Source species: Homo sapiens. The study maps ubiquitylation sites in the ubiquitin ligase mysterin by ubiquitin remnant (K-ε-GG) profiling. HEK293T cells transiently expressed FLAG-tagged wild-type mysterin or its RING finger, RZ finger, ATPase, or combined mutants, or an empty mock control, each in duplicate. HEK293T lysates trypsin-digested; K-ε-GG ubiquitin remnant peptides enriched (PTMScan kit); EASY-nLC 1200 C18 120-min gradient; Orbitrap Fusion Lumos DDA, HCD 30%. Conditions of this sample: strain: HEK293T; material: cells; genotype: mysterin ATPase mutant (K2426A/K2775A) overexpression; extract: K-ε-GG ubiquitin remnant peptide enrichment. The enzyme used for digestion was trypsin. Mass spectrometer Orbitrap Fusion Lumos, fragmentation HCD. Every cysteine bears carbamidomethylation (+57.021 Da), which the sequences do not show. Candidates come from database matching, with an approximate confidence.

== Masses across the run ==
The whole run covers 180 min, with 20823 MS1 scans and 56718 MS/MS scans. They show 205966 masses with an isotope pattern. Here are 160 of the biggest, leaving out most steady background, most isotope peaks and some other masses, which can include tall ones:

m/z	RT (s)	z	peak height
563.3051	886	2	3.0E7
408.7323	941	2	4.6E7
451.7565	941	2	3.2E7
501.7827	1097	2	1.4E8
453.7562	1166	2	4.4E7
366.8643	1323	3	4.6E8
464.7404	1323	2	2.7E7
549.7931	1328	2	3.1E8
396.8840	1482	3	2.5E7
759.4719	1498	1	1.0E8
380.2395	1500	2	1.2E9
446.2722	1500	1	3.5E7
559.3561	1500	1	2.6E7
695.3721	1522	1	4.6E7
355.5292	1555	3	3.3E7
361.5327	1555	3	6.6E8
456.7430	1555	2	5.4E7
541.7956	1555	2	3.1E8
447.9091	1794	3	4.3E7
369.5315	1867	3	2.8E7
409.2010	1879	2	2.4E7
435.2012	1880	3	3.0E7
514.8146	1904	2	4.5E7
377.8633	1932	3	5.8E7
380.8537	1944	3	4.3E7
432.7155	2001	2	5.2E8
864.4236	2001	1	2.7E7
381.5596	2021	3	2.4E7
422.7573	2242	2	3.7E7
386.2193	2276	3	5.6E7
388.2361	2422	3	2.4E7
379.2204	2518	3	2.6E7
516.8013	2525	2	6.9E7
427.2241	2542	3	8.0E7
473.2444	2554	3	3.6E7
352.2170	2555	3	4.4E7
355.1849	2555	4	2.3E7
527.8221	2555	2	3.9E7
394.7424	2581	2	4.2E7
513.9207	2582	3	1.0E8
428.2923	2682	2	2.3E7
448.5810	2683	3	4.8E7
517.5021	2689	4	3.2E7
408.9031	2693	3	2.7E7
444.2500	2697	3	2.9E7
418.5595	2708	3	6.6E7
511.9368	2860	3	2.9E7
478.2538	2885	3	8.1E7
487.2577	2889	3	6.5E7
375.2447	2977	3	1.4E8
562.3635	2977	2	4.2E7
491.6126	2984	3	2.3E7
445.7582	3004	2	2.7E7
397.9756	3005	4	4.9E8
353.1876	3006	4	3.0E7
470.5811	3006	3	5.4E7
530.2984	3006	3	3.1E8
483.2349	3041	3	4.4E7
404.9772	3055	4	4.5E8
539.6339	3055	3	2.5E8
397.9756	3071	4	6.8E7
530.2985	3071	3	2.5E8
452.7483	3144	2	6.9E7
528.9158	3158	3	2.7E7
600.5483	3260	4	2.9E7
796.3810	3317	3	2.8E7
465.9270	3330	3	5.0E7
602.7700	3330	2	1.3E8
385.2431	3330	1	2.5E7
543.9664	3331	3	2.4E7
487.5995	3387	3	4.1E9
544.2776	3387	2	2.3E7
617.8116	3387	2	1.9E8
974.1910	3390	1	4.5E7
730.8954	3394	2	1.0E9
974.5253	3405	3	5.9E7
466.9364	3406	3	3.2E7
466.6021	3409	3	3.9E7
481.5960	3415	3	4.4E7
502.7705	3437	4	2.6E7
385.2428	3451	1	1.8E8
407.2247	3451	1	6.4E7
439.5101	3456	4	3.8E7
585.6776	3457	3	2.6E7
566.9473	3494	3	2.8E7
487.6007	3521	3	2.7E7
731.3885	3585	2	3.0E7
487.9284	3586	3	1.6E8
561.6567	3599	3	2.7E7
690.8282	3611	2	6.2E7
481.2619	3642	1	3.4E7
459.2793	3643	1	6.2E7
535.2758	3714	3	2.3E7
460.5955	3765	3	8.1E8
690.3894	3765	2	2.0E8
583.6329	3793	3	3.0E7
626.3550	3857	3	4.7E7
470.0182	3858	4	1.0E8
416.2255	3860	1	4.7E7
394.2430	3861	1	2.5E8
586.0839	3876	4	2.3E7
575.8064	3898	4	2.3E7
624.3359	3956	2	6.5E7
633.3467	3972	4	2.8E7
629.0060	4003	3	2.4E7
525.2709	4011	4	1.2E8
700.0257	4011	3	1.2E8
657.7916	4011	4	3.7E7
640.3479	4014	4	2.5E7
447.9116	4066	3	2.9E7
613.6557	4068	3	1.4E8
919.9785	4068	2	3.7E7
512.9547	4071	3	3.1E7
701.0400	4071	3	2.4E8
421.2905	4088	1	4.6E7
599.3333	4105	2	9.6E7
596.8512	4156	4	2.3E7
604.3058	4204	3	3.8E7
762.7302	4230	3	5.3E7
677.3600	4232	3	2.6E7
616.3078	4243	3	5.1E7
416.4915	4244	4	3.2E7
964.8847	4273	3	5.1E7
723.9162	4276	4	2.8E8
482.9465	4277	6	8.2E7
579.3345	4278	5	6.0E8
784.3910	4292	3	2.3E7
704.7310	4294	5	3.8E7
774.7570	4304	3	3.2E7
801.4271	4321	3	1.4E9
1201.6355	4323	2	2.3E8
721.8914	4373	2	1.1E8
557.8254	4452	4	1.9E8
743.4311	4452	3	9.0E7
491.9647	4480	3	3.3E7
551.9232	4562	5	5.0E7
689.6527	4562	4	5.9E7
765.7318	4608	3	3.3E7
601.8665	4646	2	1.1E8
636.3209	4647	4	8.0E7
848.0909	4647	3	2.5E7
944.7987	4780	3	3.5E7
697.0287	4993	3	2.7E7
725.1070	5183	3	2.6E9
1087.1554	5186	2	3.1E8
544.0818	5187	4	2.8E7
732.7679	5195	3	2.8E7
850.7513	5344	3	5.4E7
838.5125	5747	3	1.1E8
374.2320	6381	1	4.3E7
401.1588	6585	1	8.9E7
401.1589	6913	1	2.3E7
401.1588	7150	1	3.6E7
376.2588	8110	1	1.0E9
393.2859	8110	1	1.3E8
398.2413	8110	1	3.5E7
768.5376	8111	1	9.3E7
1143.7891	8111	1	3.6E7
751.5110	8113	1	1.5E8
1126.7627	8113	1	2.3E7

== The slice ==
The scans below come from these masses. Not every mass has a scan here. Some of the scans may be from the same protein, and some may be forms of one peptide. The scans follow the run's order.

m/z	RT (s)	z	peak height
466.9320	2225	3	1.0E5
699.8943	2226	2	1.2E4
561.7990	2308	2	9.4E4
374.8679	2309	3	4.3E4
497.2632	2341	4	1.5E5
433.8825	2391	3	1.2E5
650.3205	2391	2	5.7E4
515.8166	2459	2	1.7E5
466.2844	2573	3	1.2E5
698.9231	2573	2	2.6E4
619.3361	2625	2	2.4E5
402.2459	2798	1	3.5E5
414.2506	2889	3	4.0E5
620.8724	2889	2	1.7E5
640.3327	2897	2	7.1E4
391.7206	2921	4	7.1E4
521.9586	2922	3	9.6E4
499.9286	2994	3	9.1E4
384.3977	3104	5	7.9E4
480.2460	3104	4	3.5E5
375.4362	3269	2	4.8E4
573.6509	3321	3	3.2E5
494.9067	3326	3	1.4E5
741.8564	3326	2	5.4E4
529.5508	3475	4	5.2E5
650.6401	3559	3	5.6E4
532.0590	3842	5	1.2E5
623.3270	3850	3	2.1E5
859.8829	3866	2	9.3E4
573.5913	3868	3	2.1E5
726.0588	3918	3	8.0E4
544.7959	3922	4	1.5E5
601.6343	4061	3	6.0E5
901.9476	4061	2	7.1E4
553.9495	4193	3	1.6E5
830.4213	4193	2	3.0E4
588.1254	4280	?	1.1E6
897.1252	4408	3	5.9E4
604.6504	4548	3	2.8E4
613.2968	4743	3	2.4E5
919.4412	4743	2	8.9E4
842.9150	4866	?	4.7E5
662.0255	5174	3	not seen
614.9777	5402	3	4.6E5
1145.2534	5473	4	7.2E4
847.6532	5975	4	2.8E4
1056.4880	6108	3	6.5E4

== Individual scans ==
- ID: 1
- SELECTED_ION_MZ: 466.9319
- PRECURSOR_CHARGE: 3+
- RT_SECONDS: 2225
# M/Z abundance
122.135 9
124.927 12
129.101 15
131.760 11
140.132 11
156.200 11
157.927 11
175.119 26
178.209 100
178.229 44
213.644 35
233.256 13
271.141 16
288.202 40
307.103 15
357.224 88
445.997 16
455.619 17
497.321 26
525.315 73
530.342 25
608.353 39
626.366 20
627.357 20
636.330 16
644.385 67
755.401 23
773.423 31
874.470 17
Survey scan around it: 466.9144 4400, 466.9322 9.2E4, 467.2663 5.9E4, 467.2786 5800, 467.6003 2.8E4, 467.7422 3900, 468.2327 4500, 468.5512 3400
Annotated peaks: 357.22 b3, 525.32 b5, 644.39 y4, 288.20 y2, 608.35 b6-H2O, 773.42 y5, 175.12 y1, 497.32 a5, 530.34 y3, 755.40 b7, 626.37 b6, 627.36 y4-NH3, 874.47 y6
Call: RLSPATENK[GG]LR
ID confidence: 99%

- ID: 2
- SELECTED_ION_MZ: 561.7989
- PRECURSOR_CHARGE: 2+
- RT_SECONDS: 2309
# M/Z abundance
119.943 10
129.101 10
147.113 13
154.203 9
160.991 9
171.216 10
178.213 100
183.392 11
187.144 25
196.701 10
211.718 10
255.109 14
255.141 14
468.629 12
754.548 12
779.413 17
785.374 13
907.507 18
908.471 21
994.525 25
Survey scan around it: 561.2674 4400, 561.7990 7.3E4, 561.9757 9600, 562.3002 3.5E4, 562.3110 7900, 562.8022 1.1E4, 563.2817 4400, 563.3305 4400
Annotated peaks: 994.53 y9, 907.51 y8, 779.41 y7, 147.11 y1, 129.10 y1-H2O
Call: QSKTGNNFVK
ID confidence: 90%

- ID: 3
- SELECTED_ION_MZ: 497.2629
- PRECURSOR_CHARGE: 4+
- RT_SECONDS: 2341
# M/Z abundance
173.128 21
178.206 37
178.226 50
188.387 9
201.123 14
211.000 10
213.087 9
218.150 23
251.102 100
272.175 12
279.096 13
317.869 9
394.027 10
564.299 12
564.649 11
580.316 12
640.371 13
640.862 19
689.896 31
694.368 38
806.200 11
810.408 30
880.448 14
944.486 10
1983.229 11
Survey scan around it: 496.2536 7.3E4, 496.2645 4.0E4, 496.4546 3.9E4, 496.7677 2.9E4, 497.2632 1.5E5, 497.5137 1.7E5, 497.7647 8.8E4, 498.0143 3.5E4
Annotated peaks: 251.10 a2, 689.90 y11++, 810.41 y7, 218.15 y2, 201.12 y2-NH3, 279.10 b2, 640.37 y10++
Call: DYETVVK[GG]VKPHDKDAK
ID confidence: 65%
Also possible: DYETVVKVK[GG]PHDKDAK (25%)
Same sequence; the site is what is uncertain.

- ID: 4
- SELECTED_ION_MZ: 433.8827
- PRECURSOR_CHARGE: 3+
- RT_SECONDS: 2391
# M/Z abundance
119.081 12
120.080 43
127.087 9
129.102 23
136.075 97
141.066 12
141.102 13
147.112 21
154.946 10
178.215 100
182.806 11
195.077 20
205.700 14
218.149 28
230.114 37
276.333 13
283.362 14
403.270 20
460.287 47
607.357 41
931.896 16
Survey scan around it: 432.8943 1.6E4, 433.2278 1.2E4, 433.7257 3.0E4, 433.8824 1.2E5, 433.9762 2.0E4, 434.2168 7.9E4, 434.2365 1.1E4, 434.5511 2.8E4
Annotated peaks: 136.08 immonium Y, 460.29 y3, 120.08 immonium F, 607.36 y4, 230.11 b2, 218.15 y2, 129.10 y1-H2O, 147.11 y1
Call: TQANDYFK[GG]AK
ID confidence: 99%

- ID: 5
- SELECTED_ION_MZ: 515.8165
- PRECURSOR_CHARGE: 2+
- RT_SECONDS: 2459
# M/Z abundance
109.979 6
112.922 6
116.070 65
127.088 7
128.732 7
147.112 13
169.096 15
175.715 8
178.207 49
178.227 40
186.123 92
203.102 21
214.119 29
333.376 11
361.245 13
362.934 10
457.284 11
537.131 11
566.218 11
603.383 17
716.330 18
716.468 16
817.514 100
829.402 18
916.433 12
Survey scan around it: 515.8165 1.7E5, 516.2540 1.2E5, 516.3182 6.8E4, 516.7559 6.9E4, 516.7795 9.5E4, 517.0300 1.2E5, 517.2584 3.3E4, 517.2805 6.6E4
Annotated peaks: 817.51 y6, 186.12 a2, 214.12 b2, 603.38 y4, 716.47 y5, 361.25 y3, 147.11 y1
Call: NVTLK[GG]TIK
ID confidence: 99%

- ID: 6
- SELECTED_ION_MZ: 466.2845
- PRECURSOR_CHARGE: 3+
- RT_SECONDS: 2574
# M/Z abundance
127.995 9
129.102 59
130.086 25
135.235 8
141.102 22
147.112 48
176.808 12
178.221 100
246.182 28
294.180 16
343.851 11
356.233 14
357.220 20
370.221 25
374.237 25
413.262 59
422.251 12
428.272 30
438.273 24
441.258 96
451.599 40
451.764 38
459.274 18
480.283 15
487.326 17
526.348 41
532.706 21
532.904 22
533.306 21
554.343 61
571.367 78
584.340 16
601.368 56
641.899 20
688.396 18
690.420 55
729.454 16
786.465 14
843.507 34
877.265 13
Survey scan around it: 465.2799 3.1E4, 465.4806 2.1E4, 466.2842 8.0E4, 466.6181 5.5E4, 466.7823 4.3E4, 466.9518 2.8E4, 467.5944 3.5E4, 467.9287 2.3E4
Annotated peaks: 441.26 b4, 554.34 b5, 129.10 y1-H2O, 413.26 a4, 601.37 y5, 147.11 y1, 526.35 a5, 843.51 y6, 246.18 y2, 370.22 b3, 374.24 y3, 130.09 y1-NH3, 487.33 y4, 584.34 y5-NH3
Call: RVNALK[GG]NLQVK
ID confidence: 99%

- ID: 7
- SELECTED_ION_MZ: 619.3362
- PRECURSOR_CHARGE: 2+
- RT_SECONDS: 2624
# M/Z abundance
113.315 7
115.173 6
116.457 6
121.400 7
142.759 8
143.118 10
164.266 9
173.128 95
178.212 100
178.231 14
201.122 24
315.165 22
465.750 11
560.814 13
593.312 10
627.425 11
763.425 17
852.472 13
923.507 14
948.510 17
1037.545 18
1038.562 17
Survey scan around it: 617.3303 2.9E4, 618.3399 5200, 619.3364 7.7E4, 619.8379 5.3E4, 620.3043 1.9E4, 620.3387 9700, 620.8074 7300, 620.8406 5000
Annotated peaks: 173.13 a2, 201.12 b2, 315.17 b3, 1037.55 y8, 923.51 y7
Call: VTNHPSNK[GG]VK
ID confidence: 40%
Also possible: VTNHPSNKVK[GG] (15%); something else (45%)
Same sequence; the site is what is uncertain.

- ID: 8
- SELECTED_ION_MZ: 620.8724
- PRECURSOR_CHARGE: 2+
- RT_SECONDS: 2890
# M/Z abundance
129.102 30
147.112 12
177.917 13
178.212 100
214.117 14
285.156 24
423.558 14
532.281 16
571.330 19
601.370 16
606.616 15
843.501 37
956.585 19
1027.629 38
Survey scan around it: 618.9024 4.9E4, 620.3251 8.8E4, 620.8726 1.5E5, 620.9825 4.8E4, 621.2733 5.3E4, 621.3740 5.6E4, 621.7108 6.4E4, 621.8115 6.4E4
Compared with scan 6, this peptide measures about 156.10 Da lighter. Recurring here: that scan's y1, y5 and y6. Moved by the same mass: scan 6's b3 to 214.12 (b2 here), b4 to 285.16 (b3 here).
Annotated peaks: 1027.63 y8, 843.50 y6, 129.10 y1-H2O, 285.16 b3, 571.33 y9++, 956.59 y7, 601.37 y5, 214.12 b2, 147.11 y1
Call: VNALK[GG]NLQVK
ID confidence: 99%

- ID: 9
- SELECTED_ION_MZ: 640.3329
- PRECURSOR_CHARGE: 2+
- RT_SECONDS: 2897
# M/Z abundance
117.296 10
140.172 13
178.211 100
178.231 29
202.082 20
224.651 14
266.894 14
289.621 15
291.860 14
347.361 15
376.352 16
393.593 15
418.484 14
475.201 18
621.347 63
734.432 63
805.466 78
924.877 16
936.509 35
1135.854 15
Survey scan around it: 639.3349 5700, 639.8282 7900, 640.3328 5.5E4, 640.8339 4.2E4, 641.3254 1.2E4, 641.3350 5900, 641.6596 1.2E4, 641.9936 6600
Annotated peaks: 805.47 y6, 734.43 y5, 621.35 y4, 936.51 y7, 202.08 internal-SN, 475.20 b5
Call: AASNMALGK[GG]FR
ID confidence: 90%

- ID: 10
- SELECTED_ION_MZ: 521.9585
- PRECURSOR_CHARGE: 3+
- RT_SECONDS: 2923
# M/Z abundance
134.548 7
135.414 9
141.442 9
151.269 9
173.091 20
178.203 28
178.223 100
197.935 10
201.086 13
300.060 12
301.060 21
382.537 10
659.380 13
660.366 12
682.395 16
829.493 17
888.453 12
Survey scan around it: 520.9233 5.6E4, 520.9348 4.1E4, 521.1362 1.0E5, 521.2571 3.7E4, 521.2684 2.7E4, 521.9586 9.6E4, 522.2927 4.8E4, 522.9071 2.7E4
Annotated peaks: 173.09 a2, 829.49 y6, 682.40 y11++, 201.09 b2, 659.38 y4, 888.45 b9-NH3
Call: AEVANHLAVLEK[GG]R
ID confidence: 90%

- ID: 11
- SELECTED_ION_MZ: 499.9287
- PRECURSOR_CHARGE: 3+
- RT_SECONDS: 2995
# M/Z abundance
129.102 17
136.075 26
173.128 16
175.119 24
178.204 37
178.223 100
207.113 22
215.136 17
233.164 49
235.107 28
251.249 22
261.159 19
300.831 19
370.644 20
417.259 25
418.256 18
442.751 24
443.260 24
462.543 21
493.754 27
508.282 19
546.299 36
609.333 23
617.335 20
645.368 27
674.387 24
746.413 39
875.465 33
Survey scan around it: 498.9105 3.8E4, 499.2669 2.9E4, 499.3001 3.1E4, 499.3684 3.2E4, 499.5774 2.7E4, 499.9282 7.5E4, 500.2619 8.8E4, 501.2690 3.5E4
Annotated peaks: 233.16 a2, 746.41 y5, 546.30 y3, 875.47 y6, 493.75 y7-NH3++, 645.37 y4, 136.08 immonium Y, 417.26 y2, 175.12 y1, 261.16 b2
Call: FIAYQETVEK[GG]R
ID confidence: 99%

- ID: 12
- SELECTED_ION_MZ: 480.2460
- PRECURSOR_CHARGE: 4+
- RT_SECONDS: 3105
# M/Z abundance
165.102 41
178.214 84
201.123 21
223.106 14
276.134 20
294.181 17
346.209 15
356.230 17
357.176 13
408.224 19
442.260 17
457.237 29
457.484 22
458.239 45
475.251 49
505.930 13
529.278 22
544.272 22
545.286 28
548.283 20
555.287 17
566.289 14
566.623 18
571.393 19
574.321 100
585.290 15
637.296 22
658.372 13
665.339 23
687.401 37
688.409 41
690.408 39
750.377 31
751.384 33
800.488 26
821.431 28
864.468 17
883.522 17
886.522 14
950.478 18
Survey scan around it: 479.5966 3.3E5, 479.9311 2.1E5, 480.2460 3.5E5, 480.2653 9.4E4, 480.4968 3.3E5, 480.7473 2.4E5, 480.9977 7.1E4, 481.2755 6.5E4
Annotated peaks: 821.43 y6, 545.29 y4, 665.34 y10++, 544.27 y8++, 276.13 b2, 548.28 y12+++, 408.22 y3, 950.48 y7, 294.18 y2, 658.37 y5
Call: FQAK[GG]LEHEYIHNFK
ID confidence: 99%

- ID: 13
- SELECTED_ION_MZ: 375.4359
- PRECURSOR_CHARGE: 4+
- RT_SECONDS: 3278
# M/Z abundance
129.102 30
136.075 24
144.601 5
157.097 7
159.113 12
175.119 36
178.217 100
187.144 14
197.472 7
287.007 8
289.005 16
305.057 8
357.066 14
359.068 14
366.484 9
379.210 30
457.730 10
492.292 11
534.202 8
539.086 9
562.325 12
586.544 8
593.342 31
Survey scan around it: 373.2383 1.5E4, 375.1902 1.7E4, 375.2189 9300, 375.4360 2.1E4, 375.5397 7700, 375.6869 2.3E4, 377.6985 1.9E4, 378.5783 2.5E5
Annotated peaks: none made
Call: unidentified

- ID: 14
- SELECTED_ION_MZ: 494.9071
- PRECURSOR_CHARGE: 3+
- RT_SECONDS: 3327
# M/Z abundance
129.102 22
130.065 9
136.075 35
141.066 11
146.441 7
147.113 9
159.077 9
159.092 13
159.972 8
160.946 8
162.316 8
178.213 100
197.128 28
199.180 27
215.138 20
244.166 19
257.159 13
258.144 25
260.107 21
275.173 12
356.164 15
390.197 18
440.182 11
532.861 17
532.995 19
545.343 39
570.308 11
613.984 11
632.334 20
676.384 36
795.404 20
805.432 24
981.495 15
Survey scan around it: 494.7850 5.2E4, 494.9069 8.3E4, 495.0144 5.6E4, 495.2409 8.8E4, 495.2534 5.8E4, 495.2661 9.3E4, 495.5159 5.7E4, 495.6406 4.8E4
Annotated peaks: 136.08 immonium Y, 258.14 y2-NH3, 129.10 y1-H2O, 795.40 y5, 215.14 a2, 632.33 y4, 390.20 y3, 356.16 b3-H2O, 981.50 y6, 159.09 immonium W, 275.17 y2, 147.11 y1
Call: ELMQWYK[GG]DQK
ID confidence: 99%

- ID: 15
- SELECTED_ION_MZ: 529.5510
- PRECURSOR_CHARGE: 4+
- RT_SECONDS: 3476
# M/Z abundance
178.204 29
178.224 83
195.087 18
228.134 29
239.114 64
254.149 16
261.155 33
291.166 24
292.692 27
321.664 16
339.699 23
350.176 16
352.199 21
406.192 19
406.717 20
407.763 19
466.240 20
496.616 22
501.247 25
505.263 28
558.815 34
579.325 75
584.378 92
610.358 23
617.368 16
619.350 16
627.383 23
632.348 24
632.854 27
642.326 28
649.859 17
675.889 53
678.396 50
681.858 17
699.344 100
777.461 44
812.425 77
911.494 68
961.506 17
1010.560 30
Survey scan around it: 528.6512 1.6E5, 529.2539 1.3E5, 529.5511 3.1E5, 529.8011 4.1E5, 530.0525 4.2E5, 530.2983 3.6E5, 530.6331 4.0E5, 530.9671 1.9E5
Annotated peaks: 584.38 y5, 558.82 y10++, 261.16 y2, 292.69 y5++, 632.85 y11++ 13C, 632.35 y11++, 610.36 b6
Call: KPGVIDK[GG]FTSDTKPIINK
ID confidence: 60%
Also possible: K[GG]PGVIDKFTSDTKPIINK (20%); KPGVIDKFTSDTK[GG]PIINK (5%)
Same sequence; the site is what is uncertain.

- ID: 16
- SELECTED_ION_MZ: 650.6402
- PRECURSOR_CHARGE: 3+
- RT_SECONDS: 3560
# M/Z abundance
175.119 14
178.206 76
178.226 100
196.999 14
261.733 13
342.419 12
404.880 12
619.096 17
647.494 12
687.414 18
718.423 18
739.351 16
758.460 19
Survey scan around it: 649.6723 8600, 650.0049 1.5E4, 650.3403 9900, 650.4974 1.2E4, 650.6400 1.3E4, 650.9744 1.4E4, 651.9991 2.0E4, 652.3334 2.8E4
Annotated peaks: 758.46 y8, 687.41 y7, 175.12 y1
Call: SQM[Oxidation]K[GG]EDPDMASAVAAIR
ID confidence: 30%
Also possible: SQMK[GG]EDPDM[Oxidation]ASAVAAIR (30%); something else (40%)
Same sequence; the site is what is uncertain.

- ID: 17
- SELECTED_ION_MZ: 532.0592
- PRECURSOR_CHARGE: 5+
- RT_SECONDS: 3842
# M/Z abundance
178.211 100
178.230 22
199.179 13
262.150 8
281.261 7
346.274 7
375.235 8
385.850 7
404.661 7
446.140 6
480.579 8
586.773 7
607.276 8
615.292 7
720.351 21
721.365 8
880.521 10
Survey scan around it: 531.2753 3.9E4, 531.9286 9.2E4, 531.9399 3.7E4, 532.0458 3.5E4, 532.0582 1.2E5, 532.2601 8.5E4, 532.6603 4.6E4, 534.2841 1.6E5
Annotated peaks: 720.35 y12++, 480.58 y12+++, 375.24 y3, 262.15 y2, 615.29 y10++
Call: NGDFHYK[GG]QIPISDHWSQNLSR
ID confidence: 60%
Also possible: something else (40%)

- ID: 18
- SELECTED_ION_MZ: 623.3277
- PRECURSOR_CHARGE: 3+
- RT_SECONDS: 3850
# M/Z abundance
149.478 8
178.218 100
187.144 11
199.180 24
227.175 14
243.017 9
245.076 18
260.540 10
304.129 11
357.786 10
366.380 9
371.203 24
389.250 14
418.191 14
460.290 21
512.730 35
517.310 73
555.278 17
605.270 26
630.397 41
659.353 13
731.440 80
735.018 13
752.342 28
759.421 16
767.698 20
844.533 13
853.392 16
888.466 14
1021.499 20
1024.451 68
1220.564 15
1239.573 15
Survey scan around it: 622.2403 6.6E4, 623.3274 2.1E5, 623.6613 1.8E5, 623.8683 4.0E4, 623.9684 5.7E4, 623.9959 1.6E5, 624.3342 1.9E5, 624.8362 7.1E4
Annotated peaks: 731.44 y6, 517.31 y4, 1024.45 b9, 630.40 y5, 512.73 b9++, 752.34 b6, 605.27 b5, 371.20 internal-GAK[GG], 460.29 y3, 853.39 b7, 1220.56 b11-H2O, 418.19 b7-H2O++, 389.25 y2, 844.53 y7
Call: DREGFFTNGLTLGAK[GG]K
ID confidence: 80%
Also possible: DREGFFTNGLTLGAKK[GG] (15%)
Same sequence; the site is what is uncertain.

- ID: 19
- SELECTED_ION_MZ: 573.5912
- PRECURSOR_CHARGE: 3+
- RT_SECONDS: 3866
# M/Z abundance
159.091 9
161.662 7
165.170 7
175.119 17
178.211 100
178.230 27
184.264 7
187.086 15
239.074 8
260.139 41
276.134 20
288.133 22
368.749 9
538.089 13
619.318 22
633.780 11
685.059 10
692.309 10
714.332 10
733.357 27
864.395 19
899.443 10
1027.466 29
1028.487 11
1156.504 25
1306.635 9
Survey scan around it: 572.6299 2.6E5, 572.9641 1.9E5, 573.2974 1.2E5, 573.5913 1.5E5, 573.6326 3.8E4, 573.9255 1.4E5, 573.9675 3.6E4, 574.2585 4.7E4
Annotated peaks: 260.14 a2, 1027.47 y7, 733.36 y5, 1156.50 y8, 619.32 y4, 288.13 b2, 276.13 internal-FQ, 864.40 y6, 175.12 y1, 633.78 y9-H2O++, 692.31 b5, 159.09 immonium W
Call: TWFQEYMNSK[GG]DR
ID confidence: 99%

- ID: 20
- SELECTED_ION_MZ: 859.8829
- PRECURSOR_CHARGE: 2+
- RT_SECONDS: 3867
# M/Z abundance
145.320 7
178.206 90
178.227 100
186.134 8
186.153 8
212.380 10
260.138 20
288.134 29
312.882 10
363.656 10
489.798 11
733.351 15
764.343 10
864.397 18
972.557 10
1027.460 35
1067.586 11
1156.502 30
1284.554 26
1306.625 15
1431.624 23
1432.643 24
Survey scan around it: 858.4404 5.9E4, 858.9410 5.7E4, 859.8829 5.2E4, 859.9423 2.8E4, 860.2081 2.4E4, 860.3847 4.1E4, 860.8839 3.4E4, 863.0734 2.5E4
The same neutral mass as scan 19, at another charge and at about the same time. Recurring here: that scan's b2, y5, y6, y7 and y8.
Annotated peaks: 1027.46 y7, 1156.50 y8, 288.13 b2, 1284.55 y9, 1431.62 y10, 260.14 a2, 864.40 y6, 733.35 y5
Call: TWFQEYMNSK[GG]DR
ID confidence: 99%

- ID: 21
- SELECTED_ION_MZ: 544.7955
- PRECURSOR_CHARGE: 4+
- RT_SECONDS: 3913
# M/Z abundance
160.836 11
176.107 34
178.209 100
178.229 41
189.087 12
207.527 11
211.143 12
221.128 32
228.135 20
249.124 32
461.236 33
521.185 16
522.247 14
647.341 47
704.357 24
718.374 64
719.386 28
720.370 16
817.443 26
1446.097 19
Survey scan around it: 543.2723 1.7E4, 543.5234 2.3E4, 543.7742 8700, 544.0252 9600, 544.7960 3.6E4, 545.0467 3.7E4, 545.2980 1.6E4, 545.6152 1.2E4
Annotated peaks: 718.37 y7, 647.34 y6, 461.24 y4, 221.13 a2, 249.12 b2, 817.44 y8
Call: FTSDTKPIINK[GG]VASVAENK
ID confidence: 60%
Also possible: FTSDTK[GG]PIINKVASVAENK (25%)
Same sequence; the site is what is uncertain.

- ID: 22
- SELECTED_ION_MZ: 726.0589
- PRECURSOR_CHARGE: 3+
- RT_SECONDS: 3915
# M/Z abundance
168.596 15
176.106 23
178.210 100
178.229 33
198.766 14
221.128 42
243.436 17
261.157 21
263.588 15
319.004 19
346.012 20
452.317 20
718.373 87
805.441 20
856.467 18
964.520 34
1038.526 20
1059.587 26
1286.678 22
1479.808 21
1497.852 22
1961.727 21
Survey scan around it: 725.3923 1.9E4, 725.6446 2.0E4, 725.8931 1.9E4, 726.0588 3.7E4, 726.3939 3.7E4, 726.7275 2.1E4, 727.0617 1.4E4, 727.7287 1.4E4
Annotated peaks: 718.37 y7, 221.13 a2, 964.52 y17++, 1059.59 y10, 261.16 y2
Call: FTSDTK[GG]PIINKVASVAENK
ID confidence: 35%
Also possible: FTSDTKPIINK[GG]VASVAENK (25%); something else (40%)
Same sequence; the site is what is uncertain.

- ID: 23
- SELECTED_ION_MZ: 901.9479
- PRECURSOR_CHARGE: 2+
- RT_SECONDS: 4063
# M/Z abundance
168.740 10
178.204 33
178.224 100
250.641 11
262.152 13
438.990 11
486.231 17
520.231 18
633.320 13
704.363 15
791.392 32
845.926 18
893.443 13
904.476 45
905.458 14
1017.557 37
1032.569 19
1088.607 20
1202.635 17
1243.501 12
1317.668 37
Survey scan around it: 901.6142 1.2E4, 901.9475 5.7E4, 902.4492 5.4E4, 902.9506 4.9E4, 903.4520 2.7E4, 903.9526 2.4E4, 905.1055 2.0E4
Annotated peaks: 904.48 y8, 1017.56 y9, 1317.67 y12, 791.39 y7, 1088.61 y10, 520.23 y4, 486.23 b3, 1202.64 y11, 704.36 y6, 633.32 y5, 262.15 y2, 893.44 precursor-NH3++
Call: NEK[GG]DNALLSAIEESR
ID confidence: 99%

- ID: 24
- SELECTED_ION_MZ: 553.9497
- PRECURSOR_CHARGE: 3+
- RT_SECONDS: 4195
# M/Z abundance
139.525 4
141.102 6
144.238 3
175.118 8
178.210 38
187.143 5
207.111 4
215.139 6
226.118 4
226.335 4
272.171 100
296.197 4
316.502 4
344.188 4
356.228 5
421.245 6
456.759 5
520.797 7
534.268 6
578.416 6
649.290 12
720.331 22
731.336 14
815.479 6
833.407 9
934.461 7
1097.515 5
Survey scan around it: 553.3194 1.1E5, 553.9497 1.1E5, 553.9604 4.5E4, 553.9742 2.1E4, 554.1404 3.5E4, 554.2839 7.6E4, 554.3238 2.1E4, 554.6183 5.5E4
Annotated peaks: 272.17 y2, 720.33 y6, 649.29 y5, 833.41 y7, 175.12 y1, 934.46 y8, 534.27 y4, 215.14 internal-TL, 141.10 a2, 187.14 internal-TL-CO, 356.23 internal-LK[GG]
Call: APDSLK[GG]TLADFDPR
ID confidence: 99%

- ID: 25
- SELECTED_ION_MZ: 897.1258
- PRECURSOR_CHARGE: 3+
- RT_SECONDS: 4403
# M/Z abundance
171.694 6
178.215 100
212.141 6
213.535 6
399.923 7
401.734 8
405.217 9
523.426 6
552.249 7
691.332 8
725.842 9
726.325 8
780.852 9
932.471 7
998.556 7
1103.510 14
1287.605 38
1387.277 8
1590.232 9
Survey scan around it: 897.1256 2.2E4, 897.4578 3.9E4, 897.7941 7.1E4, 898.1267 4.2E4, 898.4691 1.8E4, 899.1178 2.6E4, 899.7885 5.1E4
Annotated peaks: 1287.61 y12, 1103.51 y10, 780.85 y14-H2O++, 725.84 y13++, 405.22 internal-LQY, 998.56 b10
Call: GIVATTK[GG]AAALQYPSPSAAQDMVER
ID confidence: 60%
Also possible: something else (40%)

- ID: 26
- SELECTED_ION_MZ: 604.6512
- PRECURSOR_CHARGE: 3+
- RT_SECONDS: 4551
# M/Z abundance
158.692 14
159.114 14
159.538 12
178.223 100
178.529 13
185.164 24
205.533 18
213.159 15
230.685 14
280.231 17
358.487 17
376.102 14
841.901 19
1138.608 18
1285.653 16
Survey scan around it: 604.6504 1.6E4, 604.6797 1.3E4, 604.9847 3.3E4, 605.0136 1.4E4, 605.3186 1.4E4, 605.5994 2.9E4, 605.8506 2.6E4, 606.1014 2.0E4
Annotated peaks: 185.16 a2, 1138.61 y9, 1285.65 y10, 213.16 b2
Call: VIGAGEFGEVYK[GG]GMLK
ID confidence: 50%
Also possible: VIGAGEFGEVYKGMLK[GG] (5%); something else (45%)
Same sequence; the site is what is uncertain.

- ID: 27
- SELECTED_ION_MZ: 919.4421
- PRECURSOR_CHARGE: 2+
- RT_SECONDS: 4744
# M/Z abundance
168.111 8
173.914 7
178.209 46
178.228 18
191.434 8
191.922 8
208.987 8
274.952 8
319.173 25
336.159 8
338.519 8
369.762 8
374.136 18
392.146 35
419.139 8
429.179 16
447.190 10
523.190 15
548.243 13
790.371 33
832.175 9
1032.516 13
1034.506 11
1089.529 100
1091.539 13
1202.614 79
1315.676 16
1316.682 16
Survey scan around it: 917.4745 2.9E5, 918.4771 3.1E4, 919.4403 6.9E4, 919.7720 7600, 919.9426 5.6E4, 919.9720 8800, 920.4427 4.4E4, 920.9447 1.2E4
Annotated peaks: 1089.53 y9, 1202.61 y10, 392.15 b3, 790.37 y7, 319.17 y3, 374.14 b3-H2O, 523.19 b4, 548.24 y5, 1032.52 y8
Call: EFDMILGK[GG]LENDGSR
ID confidence: 99%

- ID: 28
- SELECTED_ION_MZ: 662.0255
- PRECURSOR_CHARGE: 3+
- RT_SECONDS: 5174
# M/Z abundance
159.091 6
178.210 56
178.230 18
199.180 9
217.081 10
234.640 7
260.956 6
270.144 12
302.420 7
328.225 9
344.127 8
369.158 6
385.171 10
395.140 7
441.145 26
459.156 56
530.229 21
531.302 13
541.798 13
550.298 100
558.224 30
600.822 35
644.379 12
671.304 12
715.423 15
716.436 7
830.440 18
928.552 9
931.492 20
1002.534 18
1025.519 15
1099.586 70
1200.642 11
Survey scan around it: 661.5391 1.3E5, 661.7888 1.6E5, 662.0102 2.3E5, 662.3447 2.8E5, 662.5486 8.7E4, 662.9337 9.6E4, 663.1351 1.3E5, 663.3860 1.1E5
Annotated peaks: none made
Call: none found

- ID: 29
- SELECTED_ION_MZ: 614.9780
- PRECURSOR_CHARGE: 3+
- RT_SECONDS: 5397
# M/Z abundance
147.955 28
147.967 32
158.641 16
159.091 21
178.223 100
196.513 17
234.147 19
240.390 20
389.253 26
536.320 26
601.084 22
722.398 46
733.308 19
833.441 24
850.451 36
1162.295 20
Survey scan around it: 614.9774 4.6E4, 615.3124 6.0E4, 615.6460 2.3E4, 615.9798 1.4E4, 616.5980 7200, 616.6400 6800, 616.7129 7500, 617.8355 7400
Annotated peaks: 722.40 y4, 850.45 y5, 389.25 y2, 536.32 y3, 833.44 y5-NH3, 159.09 immonium W, 733.31 b6
Call: FQDNLDFIQWFK[GG]K
ID confidence: 75%
Also possible: FQDNLDFIQWFKK[GG] (10%)
Same sequence; the site is what is uncertain.

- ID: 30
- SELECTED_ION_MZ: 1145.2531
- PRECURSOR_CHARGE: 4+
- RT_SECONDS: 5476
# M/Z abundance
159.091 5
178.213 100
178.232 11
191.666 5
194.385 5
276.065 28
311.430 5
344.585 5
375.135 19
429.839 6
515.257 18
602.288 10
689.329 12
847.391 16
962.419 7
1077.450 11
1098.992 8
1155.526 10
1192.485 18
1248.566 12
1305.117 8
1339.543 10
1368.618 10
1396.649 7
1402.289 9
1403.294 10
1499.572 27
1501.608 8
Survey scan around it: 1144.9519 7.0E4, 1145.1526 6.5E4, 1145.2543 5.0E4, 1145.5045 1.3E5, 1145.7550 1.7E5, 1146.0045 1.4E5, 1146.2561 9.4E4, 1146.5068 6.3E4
Annotated peaks: 276.07 b2, 1499.57 y13, 375.14 b3, 515.26 y4, 847.39 y8, 689.33 y6, 1077.45 y10, 1339.54 y12, 602.29 y5, 962.42 y9, 159.09 immonium W
Call: CDVTDNQSEVADKTEDYLWLK[GG]LNQVCFDDDGTSSPQDR
ID confidence: 45%
Also possible: CDVTDNQSEVADK[GG]TEDYLWLKLNQVCFDDDGTSSPQDR (45%)
Same sequence; the site is what is uncertain.

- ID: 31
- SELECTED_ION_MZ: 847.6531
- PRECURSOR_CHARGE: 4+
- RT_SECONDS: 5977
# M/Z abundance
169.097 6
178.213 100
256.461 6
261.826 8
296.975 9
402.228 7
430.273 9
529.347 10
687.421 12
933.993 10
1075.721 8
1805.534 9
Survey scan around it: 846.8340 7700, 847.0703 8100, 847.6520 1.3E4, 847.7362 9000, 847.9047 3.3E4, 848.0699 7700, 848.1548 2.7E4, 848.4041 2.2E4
Annotated peaks: 687.42 y7, 529.35 y5, 430.27 y4
Call: [Acetyl]-MDDK[GG]ELIEYFKSQMKEDPDMASAVAAIR
ID confidence: 25%
Also possible: [Acetyl]-MDDKELIEYFKSQMK[GG]EDPDMASAVAAIR (20%); [Acetyl]-MDDKELIEYFK[GG]SQMKEDPDMASAVAAIR (15%); something else (40%)
Same sequence; the site is what is uncertain.

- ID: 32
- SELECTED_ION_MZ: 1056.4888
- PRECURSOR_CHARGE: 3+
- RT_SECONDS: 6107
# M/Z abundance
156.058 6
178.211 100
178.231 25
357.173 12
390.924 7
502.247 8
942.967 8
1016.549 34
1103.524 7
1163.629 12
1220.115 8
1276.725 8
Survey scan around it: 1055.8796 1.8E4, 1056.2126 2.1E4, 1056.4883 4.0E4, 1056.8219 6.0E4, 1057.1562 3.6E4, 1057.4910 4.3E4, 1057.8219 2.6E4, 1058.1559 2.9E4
Annotated peaks: 1016.55 y8, 357.17 b3, 1163.63 y9, 1276.73 y10
Call: VEQLCSGAAYCQFMDMLFPGCISLK[GG]K
ID confidence: 55%
Also possible: something else (45%)

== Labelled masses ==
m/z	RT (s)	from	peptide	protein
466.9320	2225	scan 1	RLSPATENK[GG]LR	NUP93
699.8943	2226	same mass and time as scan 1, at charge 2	RLSPATENK[GG]LR	NUP93
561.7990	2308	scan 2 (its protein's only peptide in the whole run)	QSKTGNNFVK	SETBP1 (rests on one peptide)
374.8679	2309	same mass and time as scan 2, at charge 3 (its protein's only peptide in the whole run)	QSKTGNNFVK	SETBP1 (rests on one peptide)
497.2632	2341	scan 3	DYETVVK[GG]VKPHDKDAK (site uncertain)	PPP5C
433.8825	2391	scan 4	TQANDYFK[GG]AK	PPP5C
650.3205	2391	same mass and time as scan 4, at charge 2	TQANDYFK[GG]AK	PPP5C
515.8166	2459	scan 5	NVTLK[GG]TIK	NAP1L1 (or a close relative)
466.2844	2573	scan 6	RVNALK[GG]NLQVK	NAP1L1
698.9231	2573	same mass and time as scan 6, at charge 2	RVNALK[GG]NLQVK	NAP1L1
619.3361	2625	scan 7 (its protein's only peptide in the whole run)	VTNHPSNK[GG]VK (only a guess)	MBD2, if the peptide is right (rests on one peptide)
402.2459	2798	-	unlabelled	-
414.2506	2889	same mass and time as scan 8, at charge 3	VNALK[GG]NLQVK	NAP1L1
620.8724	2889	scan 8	VNALK[GG]NLQVK	NAP1L1
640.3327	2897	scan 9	AASNMALGK[GG]FR	PPP5C
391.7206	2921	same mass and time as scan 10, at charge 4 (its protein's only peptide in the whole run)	AEVANHLAVLEK[GG]R	PDE9A (rests on one peptide)
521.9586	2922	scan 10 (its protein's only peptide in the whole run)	AEVANHLAVLEK[GG]R	PDE9A (rests on one peptide)
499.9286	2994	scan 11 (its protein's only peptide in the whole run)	FIAYQETVEK[GG]R	HEATR3 (rests on one peptide)
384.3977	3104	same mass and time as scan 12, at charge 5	FQAK[GG]LEHEYIHNFK	MAPRE2 (or a close relative)
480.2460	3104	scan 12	FQAK[GG]LEHEYIHNFK	MAPRE2 (or a close relative)
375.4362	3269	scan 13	unlabelled	-
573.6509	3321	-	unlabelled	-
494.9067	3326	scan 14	ELMQWYK[GG]DQK	PPP5C
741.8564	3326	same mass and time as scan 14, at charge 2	ELMQWYK[GG]DQK	PPP5C
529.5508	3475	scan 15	KPGVIDK[GG]FTSDTKPIINK (site uncertain)	NUP93
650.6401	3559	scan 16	SQM[Oxidation]K[GG]EDPDMASAVAAIR (only a guess)	EIF2B1, if the peptide is right
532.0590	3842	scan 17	NGDFHYK[GG]QIPISDHWSQNLSR (uncertain)	DUSP9, if the peptide is right
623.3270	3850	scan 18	DREGFFTNGLTLGAK[GG]K (site uncertain)	PFN2 (or a close relative)
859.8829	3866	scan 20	TWFQEYMNSK[GG]DR	NUP93
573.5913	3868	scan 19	TWFQEYMNSK[GG]DR	NUP93
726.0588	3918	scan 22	FTSDTK[GG]PIINKVASVAENK (only a guess)	NUP93, if the peptide is right
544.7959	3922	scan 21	FTSDTKPIINK[GG]VASVAENK (site uncertain)	NUP93
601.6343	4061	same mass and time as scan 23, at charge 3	NEK[GG]DNALLSAIEESR	NUP93
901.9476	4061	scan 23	NEK[GG]DNALLSAIEESR	NUP93
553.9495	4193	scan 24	APDSLK[GG]TLADFDPR	EPHA2
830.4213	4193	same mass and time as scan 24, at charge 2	APDSLK[GG]TLADFDPR	EPHA2
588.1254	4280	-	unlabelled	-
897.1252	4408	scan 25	GIVATTK[GG]AAALQYPSPSAAQDMVER (uncertain)	BCAR1, if the peptide is right
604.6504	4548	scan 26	VIGAGEFGEVYK[GG]GMLK (uncertain)	EPHA2, if the peptide is right
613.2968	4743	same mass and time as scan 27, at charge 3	EFDMILGK[GG]LENDGSR	NUP93
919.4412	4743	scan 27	EFDMILGK[GG]LENDGSR	NUP93
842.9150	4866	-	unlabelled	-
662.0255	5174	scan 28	unlabelled	-
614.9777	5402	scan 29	FQDNLDFIQWFK[GG]K (site uncertain)	MAPRE2
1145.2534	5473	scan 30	CDVTDNQSEVADKTEDYLWLK[GG]LNQVCFDDDGTSSPQDR (site uncertain)	NUP93
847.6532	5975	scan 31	[Acetyl]-MDDK[GG]ELIEYFKSQMKEDPDMASAVAAIR (only a guess)	EIF2B1, if the peptide is right
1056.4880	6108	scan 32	VEQLCSGAAYCQFMDMLFPGCISLK[GG]K (uncertain)	MAPRE2, if the peptide is right

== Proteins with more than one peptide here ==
- Scans 1, 15, 19, 20, 21, 23, 27 and 30: 7 peptides of Nuclear pore complex protein Nup93 (NUP93, Q8N1F7). These scans cover residues 104-118, 350-372, 397-434 and 579-619 of its 819 residues. Scan 22 may belong here too.
- Scans 3, 4, 9 and 14: 4 peptides of Serine/threonine-protein phosphatase 5 (PPP5C, P53041). These scans cover residues 33-42, 103-113, 118-133 and 193-202 of its 499 residues.
- Scans 5, 6 and 8: 3 peptides of Nucleosome assembly protein 1-like 1 (NAP1L1, P55209). These scans cover residues 77-87 and 267-274 of its 391 residues. 1 of the peptides could also come from a close relative.
- Scans 12 and 29: 2 peptides of Microtubule-associated protein RP/EB family member 2 (MAPRE2, Q15555). These scans cover residues 106-119 and 144-156 of its 327 residues. 1 of the peptides could also come from a close relative. Scan 32 may belong here too.